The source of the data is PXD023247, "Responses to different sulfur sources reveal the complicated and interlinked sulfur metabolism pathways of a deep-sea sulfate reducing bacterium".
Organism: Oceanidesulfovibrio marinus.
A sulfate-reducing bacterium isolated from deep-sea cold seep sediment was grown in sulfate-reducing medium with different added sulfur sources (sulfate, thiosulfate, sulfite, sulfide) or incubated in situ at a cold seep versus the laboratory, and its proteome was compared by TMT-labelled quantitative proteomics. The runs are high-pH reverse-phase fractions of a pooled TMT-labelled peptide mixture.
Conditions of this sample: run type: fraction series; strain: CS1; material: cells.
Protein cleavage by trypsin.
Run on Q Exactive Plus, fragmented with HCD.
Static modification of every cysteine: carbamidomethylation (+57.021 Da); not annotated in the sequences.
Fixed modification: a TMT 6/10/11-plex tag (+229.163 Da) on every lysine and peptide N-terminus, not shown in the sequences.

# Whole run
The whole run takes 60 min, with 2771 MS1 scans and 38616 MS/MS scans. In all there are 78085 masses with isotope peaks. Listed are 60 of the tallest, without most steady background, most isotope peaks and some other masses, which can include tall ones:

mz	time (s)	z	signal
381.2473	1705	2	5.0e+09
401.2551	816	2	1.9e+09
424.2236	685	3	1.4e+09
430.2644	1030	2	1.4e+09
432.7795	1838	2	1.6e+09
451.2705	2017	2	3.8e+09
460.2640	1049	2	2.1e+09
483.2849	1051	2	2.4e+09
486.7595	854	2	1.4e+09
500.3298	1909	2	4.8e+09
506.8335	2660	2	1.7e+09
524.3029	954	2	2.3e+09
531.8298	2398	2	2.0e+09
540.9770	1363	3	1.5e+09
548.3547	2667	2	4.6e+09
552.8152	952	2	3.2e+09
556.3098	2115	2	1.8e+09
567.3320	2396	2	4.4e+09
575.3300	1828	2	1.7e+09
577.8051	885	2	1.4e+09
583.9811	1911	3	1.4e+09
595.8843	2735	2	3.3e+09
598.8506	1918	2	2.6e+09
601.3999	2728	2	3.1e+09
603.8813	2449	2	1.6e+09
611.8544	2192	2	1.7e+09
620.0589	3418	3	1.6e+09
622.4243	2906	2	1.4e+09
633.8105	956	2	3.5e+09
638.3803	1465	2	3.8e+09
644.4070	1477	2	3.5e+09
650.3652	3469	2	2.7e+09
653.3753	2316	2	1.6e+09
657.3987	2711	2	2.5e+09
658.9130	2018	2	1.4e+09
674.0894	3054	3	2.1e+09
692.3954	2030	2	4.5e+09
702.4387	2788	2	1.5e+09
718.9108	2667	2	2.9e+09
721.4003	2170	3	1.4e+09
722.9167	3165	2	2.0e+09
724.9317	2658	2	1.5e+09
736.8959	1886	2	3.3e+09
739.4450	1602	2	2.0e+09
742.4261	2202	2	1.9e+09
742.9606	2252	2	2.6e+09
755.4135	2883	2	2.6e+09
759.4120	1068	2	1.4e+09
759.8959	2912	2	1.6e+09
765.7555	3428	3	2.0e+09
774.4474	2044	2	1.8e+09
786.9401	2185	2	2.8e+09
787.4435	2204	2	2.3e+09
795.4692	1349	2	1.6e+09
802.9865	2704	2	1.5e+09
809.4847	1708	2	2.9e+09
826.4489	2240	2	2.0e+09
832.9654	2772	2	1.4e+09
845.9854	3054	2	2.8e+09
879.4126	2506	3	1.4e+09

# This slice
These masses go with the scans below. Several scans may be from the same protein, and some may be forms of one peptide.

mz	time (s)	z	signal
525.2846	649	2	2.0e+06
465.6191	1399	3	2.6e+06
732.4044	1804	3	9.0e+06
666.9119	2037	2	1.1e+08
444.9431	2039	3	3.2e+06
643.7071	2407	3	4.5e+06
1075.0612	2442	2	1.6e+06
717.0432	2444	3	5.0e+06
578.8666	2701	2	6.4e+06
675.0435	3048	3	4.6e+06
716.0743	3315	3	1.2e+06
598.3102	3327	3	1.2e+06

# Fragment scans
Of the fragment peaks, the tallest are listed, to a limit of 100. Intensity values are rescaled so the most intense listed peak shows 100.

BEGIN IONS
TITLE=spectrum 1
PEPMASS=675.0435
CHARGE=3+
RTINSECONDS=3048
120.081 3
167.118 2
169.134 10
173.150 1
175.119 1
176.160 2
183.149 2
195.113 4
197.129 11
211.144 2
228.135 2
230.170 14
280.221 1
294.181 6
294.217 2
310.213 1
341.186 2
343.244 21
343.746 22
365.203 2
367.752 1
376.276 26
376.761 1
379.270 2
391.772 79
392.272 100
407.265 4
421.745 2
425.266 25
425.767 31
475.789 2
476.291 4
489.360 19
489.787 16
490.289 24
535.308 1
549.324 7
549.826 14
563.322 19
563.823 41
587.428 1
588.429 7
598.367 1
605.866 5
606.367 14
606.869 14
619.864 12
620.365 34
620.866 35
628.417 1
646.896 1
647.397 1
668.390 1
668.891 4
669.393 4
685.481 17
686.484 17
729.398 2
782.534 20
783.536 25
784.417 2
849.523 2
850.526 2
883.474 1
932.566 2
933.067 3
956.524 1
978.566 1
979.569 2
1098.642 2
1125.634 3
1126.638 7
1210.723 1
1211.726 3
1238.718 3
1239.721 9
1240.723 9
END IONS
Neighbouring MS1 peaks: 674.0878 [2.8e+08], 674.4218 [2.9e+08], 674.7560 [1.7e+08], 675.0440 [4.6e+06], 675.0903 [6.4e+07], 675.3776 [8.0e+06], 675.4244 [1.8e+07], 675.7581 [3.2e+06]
Putative IDs:
* DIAEALNLAVGTVQSHR (prob. 90%)
Source protein: LuxR family transcriptional regulator (E8L03_07060, A0ABX6NG10)
Annotation: 175.12 [y1], 883.47 [y8], 729.40 [b5], 956.52 [b7], 1239.72 [b10], 1211.73 [a10], 230.17 [tag ion], 1240.72 [b10 13C]
Likely interfering peptide: KFDEFLPPVIK (3+, m/z 674.09): 376.28 [y1], 489.36 [y2], 588.43 [y3], 685.48 [y4], 782.53 [y5], 849.52 [b3], 978.57 [b4], 1125.63 [b5], 1238.72 [b6]

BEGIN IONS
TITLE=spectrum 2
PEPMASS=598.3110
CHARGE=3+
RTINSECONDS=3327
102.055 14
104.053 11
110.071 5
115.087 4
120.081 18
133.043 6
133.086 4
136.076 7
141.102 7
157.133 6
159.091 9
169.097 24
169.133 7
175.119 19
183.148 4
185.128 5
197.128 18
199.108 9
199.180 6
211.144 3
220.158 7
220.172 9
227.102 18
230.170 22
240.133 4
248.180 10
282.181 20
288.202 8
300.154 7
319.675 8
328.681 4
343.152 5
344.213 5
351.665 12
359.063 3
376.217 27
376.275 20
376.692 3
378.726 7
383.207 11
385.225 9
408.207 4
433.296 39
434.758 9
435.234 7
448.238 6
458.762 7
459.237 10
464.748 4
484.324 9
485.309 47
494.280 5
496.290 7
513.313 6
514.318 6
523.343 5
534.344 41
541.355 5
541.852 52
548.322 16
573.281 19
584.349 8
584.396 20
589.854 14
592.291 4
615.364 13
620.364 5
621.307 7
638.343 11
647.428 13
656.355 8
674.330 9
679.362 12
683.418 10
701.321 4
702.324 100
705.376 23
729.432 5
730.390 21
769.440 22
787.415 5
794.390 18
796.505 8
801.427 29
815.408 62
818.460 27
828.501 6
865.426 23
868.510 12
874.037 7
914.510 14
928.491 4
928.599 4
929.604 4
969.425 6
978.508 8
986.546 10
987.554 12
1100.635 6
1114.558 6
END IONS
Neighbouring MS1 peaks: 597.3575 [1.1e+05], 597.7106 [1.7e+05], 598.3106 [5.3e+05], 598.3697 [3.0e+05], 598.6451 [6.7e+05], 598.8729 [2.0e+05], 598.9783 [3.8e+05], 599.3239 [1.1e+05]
Putative IDs:
* NDNELLADMLM[Oxidation]LR (prob. 99%)
Source protein: Methyl-accepting chemotaxis protein (E8L03_07410, A0ABX6NDT7)
Annotation: 175.12 [y1], 288.20 [y2], 435.23 [y3], 548.32 [y4], 679.36 [y5], 794.39 [y6], 865.43 [y7], 978.51 [y8], 344.21 [b1], 459.24 [b2], 573.28 [b3], 702.32 [b4], 815.41 [b5], 928.49 [b6], 1114.56 [b8], 484.32 [y4-CH4SO], 615.36 [y5-CH4SO], 730.39 [y6-CH4SO], 801.43 [y7-CH4SO], 914.51 [y8-CH4SO], 674.33 [a4], 787.42 [a5], 300.15 [internal LAD], 102.06 [immonium E], 104.05 [immonium M], 230.17 [tag ion]

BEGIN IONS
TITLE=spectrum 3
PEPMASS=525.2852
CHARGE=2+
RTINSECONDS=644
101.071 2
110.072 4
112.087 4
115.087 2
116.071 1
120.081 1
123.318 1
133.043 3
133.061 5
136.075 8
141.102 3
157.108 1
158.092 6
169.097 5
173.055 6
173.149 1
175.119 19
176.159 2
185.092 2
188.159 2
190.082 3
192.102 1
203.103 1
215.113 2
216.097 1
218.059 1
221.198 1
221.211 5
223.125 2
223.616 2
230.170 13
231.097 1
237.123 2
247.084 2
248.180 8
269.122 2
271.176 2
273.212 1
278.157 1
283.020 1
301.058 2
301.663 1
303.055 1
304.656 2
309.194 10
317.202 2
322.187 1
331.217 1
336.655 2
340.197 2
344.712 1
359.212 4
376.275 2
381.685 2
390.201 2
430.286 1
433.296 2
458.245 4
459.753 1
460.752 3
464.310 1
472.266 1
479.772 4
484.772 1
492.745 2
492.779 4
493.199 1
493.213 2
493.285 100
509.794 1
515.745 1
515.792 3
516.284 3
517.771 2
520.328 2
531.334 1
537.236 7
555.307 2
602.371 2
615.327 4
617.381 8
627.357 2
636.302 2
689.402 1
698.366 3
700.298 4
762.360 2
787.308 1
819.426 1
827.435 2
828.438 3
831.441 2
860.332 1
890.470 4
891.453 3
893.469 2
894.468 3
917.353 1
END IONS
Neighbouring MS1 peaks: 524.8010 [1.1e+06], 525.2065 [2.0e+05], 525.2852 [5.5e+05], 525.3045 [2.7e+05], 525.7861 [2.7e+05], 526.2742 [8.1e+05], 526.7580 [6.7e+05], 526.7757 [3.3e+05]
Putative IDs:
* EAGGAM[Oxidation]LR (prob. 60%)
Source protein: DUF4445 domain-containing protein (E8L03_19025, A0ABX6NJQ4), if the peptide is right
Annotation: 175.12 [y1], 359.21 [b1], 615.33 [b5], 762.36 [b6], 157.11 [y1-H2O], 158.09 [y1-NH3], 271.18 [y2-NH3], 627.36 [y7-CH4SO], 698.37 [b6-CH4SO], 331.22 [a1], 493.29 [parent-CH4SO^2+], 516.28 [parent-H2O^2+], 112.09 [immonium R-NH3], 230.17 [tag ion]

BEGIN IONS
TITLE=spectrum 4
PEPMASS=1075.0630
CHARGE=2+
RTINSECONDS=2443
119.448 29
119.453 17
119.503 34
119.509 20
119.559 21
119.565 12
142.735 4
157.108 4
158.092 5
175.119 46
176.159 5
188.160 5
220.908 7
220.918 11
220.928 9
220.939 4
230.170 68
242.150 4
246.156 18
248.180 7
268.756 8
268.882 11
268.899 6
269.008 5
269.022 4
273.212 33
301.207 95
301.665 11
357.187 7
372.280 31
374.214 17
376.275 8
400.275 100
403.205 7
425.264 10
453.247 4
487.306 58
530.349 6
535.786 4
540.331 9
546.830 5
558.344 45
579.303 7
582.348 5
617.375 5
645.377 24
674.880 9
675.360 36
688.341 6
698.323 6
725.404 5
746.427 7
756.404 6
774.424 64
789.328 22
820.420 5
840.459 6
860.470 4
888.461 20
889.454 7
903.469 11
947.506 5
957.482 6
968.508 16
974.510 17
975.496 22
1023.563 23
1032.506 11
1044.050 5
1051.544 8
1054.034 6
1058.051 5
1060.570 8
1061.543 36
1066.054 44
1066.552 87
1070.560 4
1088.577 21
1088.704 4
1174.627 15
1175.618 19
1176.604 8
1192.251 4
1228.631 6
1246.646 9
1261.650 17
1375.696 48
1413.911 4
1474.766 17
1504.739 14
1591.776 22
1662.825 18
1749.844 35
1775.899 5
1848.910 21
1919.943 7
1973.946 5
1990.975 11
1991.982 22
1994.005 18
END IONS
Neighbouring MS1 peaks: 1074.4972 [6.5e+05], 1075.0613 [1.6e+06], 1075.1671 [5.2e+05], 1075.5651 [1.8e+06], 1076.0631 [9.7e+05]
Putative IDs:
* AVSASENSLSAEVGMLQAR (prob. 99%)
Source protein: Methyl-accepting chemotaxis protein (E8L03_07410, A0ABX6NDT7)
Annotation: 175.12 [y1], 246.16 [y2], 374.21 [y3], 675.36 [y6], 903.47 [y8], 974.51 [y9], 1061.54 [y10], 1174.63 [y11], 1261.65 [y12], 1504.74 [y14], 1591.78 [y15], 1749.84 [y17], 1848.91 [y18], 301.21 [b1], 400.28 [b2], 487.31 [b3], 558.34 [b4], 645.38 [b5], 774.42 [b6], 888.46 [b7], 975.50 [b8], 1088.58 [b9], 1175.62 [b10], 1246.65 [b11], 1375.70 [b12], 1474.77 [b13], 1662.83 [b15], 1775.90 [b16], 157.11 [y1-H2O], 158.09 [y1-NH3], 357.19 [y3-NH3], 579.30 [y11-NH3^2+], 540.33 [b4-H2O], 756.40 [b6-H2O], 957.48 [b8-H2O], 1070.56 [b9-H2O], 1228.63 [b11-H2O], 273.21 [a1], 372.28 [a2], 530.35 [a4], 746.43 [a6], 860.47 [a7], 1066.05 [parent-H2O^2+], 1066.55 [parent-NH3^2+], 242.15 [internal LQ], 230.17 [tag ion]

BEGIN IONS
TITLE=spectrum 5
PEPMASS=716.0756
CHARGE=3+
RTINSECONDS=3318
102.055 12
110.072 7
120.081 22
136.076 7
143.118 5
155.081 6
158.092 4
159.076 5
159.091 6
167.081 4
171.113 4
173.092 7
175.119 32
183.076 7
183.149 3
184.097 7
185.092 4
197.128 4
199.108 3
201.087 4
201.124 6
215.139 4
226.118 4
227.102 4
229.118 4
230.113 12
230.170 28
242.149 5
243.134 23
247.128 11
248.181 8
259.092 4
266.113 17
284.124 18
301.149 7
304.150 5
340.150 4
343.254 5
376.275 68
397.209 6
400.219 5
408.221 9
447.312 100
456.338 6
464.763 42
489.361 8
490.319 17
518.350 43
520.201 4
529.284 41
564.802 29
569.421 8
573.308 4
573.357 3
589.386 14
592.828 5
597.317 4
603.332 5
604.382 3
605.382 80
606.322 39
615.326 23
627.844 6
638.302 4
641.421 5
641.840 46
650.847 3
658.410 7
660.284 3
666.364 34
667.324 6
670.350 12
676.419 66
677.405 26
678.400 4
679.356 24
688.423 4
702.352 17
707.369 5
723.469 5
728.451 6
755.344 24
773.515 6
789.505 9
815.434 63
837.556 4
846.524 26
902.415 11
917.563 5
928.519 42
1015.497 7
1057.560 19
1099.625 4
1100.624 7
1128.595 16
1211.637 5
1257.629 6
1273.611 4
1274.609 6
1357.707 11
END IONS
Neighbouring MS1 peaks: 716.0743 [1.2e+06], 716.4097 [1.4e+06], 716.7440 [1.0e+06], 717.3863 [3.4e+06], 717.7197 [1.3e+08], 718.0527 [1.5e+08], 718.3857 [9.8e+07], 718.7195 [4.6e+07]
Putative IDs:
* IN[Deamidated]DEIIEATAGIASAAK (prob. 98%)
Source protein: HAMP domain-containing protein (E8L03_08065, A0ABX6NGQ5)
Annotation: 376.28 [y1], 447.31 [y2], 518.35 [y3], 605.38 [y4], 676.42 [y5], 789.51 [y6], 846.52 [y7], 917.56 [y8], 343.25 [b1], 573.31 [b3], 702.35 [b4], 815.43 [b5], 928.52 [b6], 1057.56 [b7], 1128.60 [b8], 1357.71 [b11], 658.41 [y5-H2O], 1211.64 [b9-H2O], 143.12 [internal GI-CO], 155.08 [internal AT-H2O], 159.08 [internal AS], 171.11 [internal GI], 173.09 [internal AT], 183.08 [internal EA-H2O], 201.09 [internal EA], 215.14 [internal EI-CO], 230.11 [internal TAG], 242.15 [internal AGI], 243.13 [internal EI], 301.15 [internal ATAG], 102.06 [immonium E], 230.17 [tag ion]

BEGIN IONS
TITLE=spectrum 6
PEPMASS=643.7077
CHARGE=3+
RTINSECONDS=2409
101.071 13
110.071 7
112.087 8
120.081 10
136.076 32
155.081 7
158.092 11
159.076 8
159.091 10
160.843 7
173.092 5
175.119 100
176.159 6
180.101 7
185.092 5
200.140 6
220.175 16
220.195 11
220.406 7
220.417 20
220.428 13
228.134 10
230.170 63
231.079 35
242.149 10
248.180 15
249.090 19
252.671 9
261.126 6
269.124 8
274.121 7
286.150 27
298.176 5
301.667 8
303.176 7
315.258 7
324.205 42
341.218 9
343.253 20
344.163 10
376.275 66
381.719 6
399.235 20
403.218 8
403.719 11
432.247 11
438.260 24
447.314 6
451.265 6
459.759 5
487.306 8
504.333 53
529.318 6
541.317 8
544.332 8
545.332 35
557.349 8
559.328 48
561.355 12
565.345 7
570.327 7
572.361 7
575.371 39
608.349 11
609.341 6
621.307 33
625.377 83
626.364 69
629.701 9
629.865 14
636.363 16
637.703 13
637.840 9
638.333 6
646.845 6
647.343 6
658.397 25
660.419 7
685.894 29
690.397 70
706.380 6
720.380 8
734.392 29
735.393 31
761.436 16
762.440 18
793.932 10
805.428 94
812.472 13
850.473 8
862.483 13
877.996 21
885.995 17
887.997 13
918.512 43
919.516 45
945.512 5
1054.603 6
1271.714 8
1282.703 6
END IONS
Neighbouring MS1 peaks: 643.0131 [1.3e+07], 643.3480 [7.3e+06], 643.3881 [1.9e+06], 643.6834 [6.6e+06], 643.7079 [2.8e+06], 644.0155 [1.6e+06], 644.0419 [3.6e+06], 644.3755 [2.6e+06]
Putative IDs:
* LTDVPGIELDKDR (prob. 99%)
Source protein: DUF1848 domain-containing protein (E8L03_08140, A0ABX6NE67)
Annotation: 175.12 [y1], 324.21 [y3^2+], 381.72 [y4^2+], 438.26 [y5^2+], 1271.71 [y9], 636.36 [y9^2+], 685.89 [y10^2+], 793.93 [y12^2+], 343.25 [b1], 559.33 [b3], 658.40 [b4], 812.47 [b6], 1054.60 [b8], 1282.70 [b10], 878.00 [b12^2+], 158.09 [y1-NH3], 541.32 [b3-H2O], 315.26 [a1], 637.70 [parent-H2O^3+], 112.09 [immonium R-NH3], 230.17 [tag ion]

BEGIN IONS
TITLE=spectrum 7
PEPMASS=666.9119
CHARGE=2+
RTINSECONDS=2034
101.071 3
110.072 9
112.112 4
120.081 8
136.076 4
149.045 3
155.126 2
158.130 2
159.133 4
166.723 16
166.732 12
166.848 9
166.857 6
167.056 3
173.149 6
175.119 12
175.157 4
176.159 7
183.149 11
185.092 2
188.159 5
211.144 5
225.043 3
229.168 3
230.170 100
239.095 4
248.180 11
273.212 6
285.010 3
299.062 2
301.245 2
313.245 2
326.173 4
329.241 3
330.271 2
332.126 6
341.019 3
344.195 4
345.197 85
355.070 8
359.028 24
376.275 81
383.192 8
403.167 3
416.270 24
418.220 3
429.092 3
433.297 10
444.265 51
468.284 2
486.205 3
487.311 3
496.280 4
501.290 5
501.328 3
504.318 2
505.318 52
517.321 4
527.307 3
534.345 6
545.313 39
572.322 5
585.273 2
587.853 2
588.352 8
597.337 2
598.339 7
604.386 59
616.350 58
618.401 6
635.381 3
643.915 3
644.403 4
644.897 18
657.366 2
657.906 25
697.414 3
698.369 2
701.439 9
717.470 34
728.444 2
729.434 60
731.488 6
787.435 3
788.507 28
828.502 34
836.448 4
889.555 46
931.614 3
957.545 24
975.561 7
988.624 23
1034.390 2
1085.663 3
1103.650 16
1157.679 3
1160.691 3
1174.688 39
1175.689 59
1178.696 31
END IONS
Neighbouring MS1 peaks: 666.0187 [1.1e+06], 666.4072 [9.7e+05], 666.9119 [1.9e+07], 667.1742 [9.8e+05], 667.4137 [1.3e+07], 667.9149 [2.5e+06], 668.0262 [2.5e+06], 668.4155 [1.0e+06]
Putative IDs:
* DVTAIVEK (prob. 99%)
Source protein: HAMP domain-containing protein (E8L03_08065, A0ABX6NGQ5)
Annotation: 376.28 [y1], 505.32 [y2], 604.39 [y3], 717.47 [y4], 788.51 [y5], 889.56 [y6], 988.62 [y7], 345.20 [b1], 444.27 [b2], 545.31 [b3], 616.35 [b4], 729.43 [b5], 828.50 [b6], 957.55 [b7], 487.31 [y2-H2O], 527.31 [b3-H2O], 598.34 [b4-H2O], 416.27 [a2], 517.32 [a3], 588.35 [a4], 701.44 [a5], 657.91 [parent-H2O^2+], 230.17 [tag ion]

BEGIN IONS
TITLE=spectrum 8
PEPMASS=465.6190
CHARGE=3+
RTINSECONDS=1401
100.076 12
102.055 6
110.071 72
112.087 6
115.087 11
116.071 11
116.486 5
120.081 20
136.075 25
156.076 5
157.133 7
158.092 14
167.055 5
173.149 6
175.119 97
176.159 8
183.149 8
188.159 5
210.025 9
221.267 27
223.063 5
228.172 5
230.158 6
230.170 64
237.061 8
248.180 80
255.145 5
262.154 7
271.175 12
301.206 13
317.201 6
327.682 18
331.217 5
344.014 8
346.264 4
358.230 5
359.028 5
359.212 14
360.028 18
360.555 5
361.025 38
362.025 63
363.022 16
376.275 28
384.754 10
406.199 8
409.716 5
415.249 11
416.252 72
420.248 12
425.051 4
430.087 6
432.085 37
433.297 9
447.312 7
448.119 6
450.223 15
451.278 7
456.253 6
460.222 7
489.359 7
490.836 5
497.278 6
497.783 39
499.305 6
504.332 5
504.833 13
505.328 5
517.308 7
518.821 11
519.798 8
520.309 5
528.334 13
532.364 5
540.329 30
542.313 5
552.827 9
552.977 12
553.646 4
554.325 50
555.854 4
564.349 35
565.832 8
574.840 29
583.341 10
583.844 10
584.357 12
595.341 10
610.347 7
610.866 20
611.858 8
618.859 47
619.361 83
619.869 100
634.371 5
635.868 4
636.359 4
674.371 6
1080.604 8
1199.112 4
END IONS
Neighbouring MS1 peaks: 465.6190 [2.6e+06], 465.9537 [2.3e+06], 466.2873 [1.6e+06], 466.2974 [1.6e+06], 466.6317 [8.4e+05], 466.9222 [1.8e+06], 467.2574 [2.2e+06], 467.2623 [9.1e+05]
Putative IDs:
* EKDYIIR (prob. 90%)
Source protein: Methyl-accepting chemotaxis protein (E8L03_07410, A0ABX6NDT7)
Annotation: 175.12 [y1], 564.35 [y4], 518.82 [y6^2+], 359.21 [b1], 416.25 [b3^2+], 497.78 [b4^2+], 554.33 [b5^2+], 610.87 [b6^2+], 158.09 [y1-NH3], 271.18 [y2-NH3], 331.22 [a1], 102.06 [immonium E], 112.09 [immonium R-NH3], 136.08 [immonium Y], 230.17 [tag ion]

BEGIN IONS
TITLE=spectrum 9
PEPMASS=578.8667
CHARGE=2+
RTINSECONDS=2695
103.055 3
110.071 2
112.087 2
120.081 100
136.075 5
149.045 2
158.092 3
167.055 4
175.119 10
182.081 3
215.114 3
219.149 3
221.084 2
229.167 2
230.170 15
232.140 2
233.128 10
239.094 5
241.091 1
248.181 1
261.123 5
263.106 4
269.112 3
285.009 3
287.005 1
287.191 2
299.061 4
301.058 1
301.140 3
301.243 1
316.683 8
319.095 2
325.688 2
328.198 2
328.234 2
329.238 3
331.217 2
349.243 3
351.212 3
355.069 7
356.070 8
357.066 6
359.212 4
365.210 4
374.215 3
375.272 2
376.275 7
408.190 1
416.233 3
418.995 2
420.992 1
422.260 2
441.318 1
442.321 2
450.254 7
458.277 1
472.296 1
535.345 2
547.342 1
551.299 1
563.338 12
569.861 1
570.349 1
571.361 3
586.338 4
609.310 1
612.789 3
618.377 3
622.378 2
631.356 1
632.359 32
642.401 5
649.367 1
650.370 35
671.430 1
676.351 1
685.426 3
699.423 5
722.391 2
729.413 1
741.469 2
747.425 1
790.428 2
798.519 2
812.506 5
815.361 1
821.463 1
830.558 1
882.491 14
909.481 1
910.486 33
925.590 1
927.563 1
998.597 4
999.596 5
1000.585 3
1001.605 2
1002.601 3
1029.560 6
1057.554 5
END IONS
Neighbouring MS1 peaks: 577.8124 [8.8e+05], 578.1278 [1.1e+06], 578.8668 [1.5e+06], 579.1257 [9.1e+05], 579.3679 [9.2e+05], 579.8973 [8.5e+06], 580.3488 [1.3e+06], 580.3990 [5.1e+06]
Putative IDs:
* ELNLLLGR (prob. 90%)
Source protein: FadR family transcriptional regulator (E8L03_18645, A0ABX6NL13)
Annotation: 175.12 [y1], 232.14 [y2], 798.52 [y7], 359.21 [b1], 472.30 [b2], 586.34 [b3], 699.42 [b4], 812.51 [b5], 925.59 [b6], 158.09 [y1-NH3], 215.11 [y2-NH3], 328.20 [y3-NH3], 331.22 [a1], 671.43 [a4], 569.86 [parent-H2O^2+], 570.35 [parent-NH3^2+], 112.09 [immonium R-NH3], 230.17 [tag ion]

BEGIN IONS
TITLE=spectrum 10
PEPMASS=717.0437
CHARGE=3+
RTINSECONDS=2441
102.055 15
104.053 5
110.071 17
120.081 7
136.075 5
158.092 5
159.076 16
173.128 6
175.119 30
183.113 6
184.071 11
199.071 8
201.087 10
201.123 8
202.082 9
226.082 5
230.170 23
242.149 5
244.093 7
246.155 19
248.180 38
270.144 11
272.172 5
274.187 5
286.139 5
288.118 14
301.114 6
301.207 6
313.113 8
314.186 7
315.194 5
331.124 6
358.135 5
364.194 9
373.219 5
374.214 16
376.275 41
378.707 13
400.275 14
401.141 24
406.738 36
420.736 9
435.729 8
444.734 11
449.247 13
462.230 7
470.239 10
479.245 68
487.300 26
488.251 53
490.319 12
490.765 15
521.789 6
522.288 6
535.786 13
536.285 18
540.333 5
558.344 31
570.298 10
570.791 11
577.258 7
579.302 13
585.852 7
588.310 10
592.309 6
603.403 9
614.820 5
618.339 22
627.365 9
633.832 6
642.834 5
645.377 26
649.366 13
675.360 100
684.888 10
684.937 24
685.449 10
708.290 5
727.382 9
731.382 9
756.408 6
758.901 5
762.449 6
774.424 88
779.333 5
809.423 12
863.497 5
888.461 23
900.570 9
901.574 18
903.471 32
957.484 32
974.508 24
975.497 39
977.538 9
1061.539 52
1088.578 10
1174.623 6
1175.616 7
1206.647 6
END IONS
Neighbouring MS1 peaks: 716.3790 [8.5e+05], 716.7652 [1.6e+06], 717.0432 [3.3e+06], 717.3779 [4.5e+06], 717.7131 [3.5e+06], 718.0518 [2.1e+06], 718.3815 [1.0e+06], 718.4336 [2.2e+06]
Same neutral mass as scan 4, in a different charge state and at about the same time. The peaks in common include scan 4's y1, y2, y3, y6, y8, y9, y10 and y11.
Putative IDs:
* AVSASENSLSAEVGMLQAR (prob. 99%)
Source protein: Methyl-accepting chemotaxis protein (E8L03_07410, A0ABX6NDT7)
Annotation: 175.12 [y1], 246.16 [y2], 374.21 [y3], 618.34 [y5], 675.36 [y6], 903.47 [y8], 974.51 [y9], 1061.54 [y10], 1174.62 [y11], 301.21 [b1], 400.28 [b2], 558.34 [b4], 645.38 [b5], 774.42 [b6], 888.46 [b7], 975.50 [b8], 1088.58 [b9], 1175.62 [b10], 158.09 [y1-NH3], 479.25 [y9-NH3^2+], 579.30 [y11-NH3^2+], 540.33 [b4-H2O], 627.37 [b5-H2O], 756.41 [b6-H2O], 957.48 [b8-H2O], 159.08 [internal SA], 173.13 [internal SL-CO], 183.11 [internal SL-H2O], 184.07 [internal NS-H2O], 201.09 [internal AE], 201.12 [internal SL], 202.08 [internal NS], 226.08 [internal EN-H2O], 242.15 [internal LQ], 244.09 [internal EN], 286.14 [internal EVG], 288.12 [internal ASE], 313.11 [internal SEN-H2O], 331.12 [internal SEN], 102.06 [immonium E], 104.05 [immonium M], 230.17 [tag ion]

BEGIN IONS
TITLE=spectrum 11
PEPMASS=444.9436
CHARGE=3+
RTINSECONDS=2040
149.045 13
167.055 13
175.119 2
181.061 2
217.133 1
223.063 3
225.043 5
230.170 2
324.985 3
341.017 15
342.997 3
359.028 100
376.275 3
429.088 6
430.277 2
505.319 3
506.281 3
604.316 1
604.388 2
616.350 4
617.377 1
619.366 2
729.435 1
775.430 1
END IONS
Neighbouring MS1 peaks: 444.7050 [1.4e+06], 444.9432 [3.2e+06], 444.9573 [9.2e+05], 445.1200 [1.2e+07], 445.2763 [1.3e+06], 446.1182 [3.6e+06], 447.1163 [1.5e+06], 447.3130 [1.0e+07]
The same neutral mass as scan 7, at another charge and at about the same time. The peaks in common include scan 7's b4, b5, y1, y2 and y3.
Putative IDs:
* DVTAIVEK (prob. 90%)
Source protein: HAMP domain-containing protein (E8L03_08065, A0ABX6NGQ5)
Annotation: 376.28 [y1], 505.32 [y2], 604.39 [y3], 616.35 [b4], 729.44 [b5], 230.17 [tag ion]

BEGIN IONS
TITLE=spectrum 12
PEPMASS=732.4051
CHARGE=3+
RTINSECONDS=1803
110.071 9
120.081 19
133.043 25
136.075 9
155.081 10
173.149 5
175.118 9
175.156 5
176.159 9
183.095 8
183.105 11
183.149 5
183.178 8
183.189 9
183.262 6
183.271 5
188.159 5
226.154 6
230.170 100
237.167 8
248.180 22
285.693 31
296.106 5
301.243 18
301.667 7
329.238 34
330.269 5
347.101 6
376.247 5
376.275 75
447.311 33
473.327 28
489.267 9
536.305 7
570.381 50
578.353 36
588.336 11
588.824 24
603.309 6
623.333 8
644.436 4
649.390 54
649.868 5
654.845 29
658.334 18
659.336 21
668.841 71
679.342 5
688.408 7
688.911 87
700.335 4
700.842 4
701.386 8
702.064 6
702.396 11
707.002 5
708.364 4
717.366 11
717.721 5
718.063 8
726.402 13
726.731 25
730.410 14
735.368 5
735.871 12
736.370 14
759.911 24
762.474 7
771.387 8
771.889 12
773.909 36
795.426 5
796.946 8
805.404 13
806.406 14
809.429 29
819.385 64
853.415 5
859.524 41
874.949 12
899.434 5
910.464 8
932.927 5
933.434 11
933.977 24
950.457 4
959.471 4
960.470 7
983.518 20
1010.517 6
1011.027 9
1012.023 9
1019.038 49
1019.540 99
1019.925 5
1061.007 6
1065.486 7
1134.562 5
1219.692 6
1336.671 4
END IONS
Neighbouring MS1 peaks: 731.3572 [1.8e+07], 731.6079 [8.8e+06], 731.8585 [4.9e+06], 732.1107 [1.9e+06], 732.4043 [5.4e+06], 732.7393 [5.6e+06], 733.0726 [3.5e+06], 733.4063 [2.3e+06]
Putative IDs:
* VCNTDKCPIAMAK (prob. 99%)
Source protein: HAMP domain-containing protein (E8L03_08065, A0ABX6NGQ5)
Annotation: 376.28 [y1], 447.31 [y2], 578.35 [y3], 649.39 [y4], 762.47 [y5], 859.52 [y6], 688.91 [y8^2+], 796.95 [y10^2+], 933.98 [y12^2+], 329.24 [b1], 489.27 [b2], 603.31 [b3], 819.39 [b5], 588.82 [b6^2+], 1336.67 [b7], 668.84 [b7^2+], 717.37 [b8^2+], 773.91 [b9^2+], 809.43 [b10^2+], 874.95 [b11^2+], 910.46 [b12^2+], 708.36 [b8-H2O^2+], 301.24 [a1], 726.40 [parent-H2O^3+], 726.73 [parent-NH3^3+], 133.04 [immonium C(cam)], 230.17 [tag ion]
Likely interfering peptide: MQVNTM[Oxidation]DCQGCGNCADICPPK (4+, m/z 733.33): 473.33 [y2], 570.38 [y3], 588.34 [b3], 730.41 [y4], 950.46 [b6], 1065.49 [b7]

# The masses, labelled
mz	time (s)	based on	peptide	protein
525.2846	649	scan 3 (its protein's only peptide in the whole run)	EAGGAM[Oxidation]LR (uncertain)	DUF4445 domain-containing protein (A0ABX6NJQ4), if the peptide is right (rests on one peptide)
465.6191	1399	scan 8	EKDYIIR	Methyl-accepting chemotaxis protein (A0ABX6NDT7)
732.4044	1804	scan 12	VCNTDKCPIAMAK	HAMP domain-containing protein (A0ABX6NGQ5)
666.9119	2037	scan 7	DVTAIVEK	HAMP domain-containing protein (A0ABX6NGQ5)
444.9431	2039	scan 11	DVTAIVEK	HAMP domain-containing protein (A0ABX6NGQ5)
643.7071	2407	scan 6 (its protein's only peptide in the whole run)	LTDVPGIELDKDR	DUF1848 domain-containing protein (A0ABX6NE67) (rests on one peptide)
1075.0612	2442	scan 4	AVSASENSLSAEVGMLQAR	Methyl-accepting chemotaxis protein (A0ABX6NDT7)
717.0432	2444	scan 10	AVSASENSLSAEVGMLQAR	Methyl-accepting chemotaxis protein (A0ABX6NDT7)
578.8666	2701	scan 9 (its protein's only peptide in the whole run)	ELNLLLGR	FadR family transcriptional regulator (A0ABX6NL13) (rests on one peptide)
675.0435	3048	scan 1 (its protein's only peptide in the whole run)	DIAEALNLAVGTVQSHR	LuxR family transcriptional regulator (A0ABX6NG10) (rests on one peptide)
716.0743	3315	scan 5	IN[Deamidated]DEIIEATAGIASAAK	HAMP domain-containing protein (A0ABX6NGQ5)
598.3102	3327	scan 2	NDNELLADMLM[Oxidation]LR	Methyl-accepting chemotaxis protein (A0ABX6NDT7)

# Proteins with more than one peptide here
- Scans 2, 4, 8 and 10: 3 peptides of Methyl-accepting chemotaxis protein (E8L03_07410, A0ABX6NDT7). These scans cover residues 40-58, 152-164 and 167-173 of its 662 residues.
- Scans 5, 7, 11 and 12: 3 peptides of HAMP domain-containing protein (E8L03_08065, A0ABX6NGQ5). These scans cover residues 454-466, 511-518 and 532-548 of its 808 residues.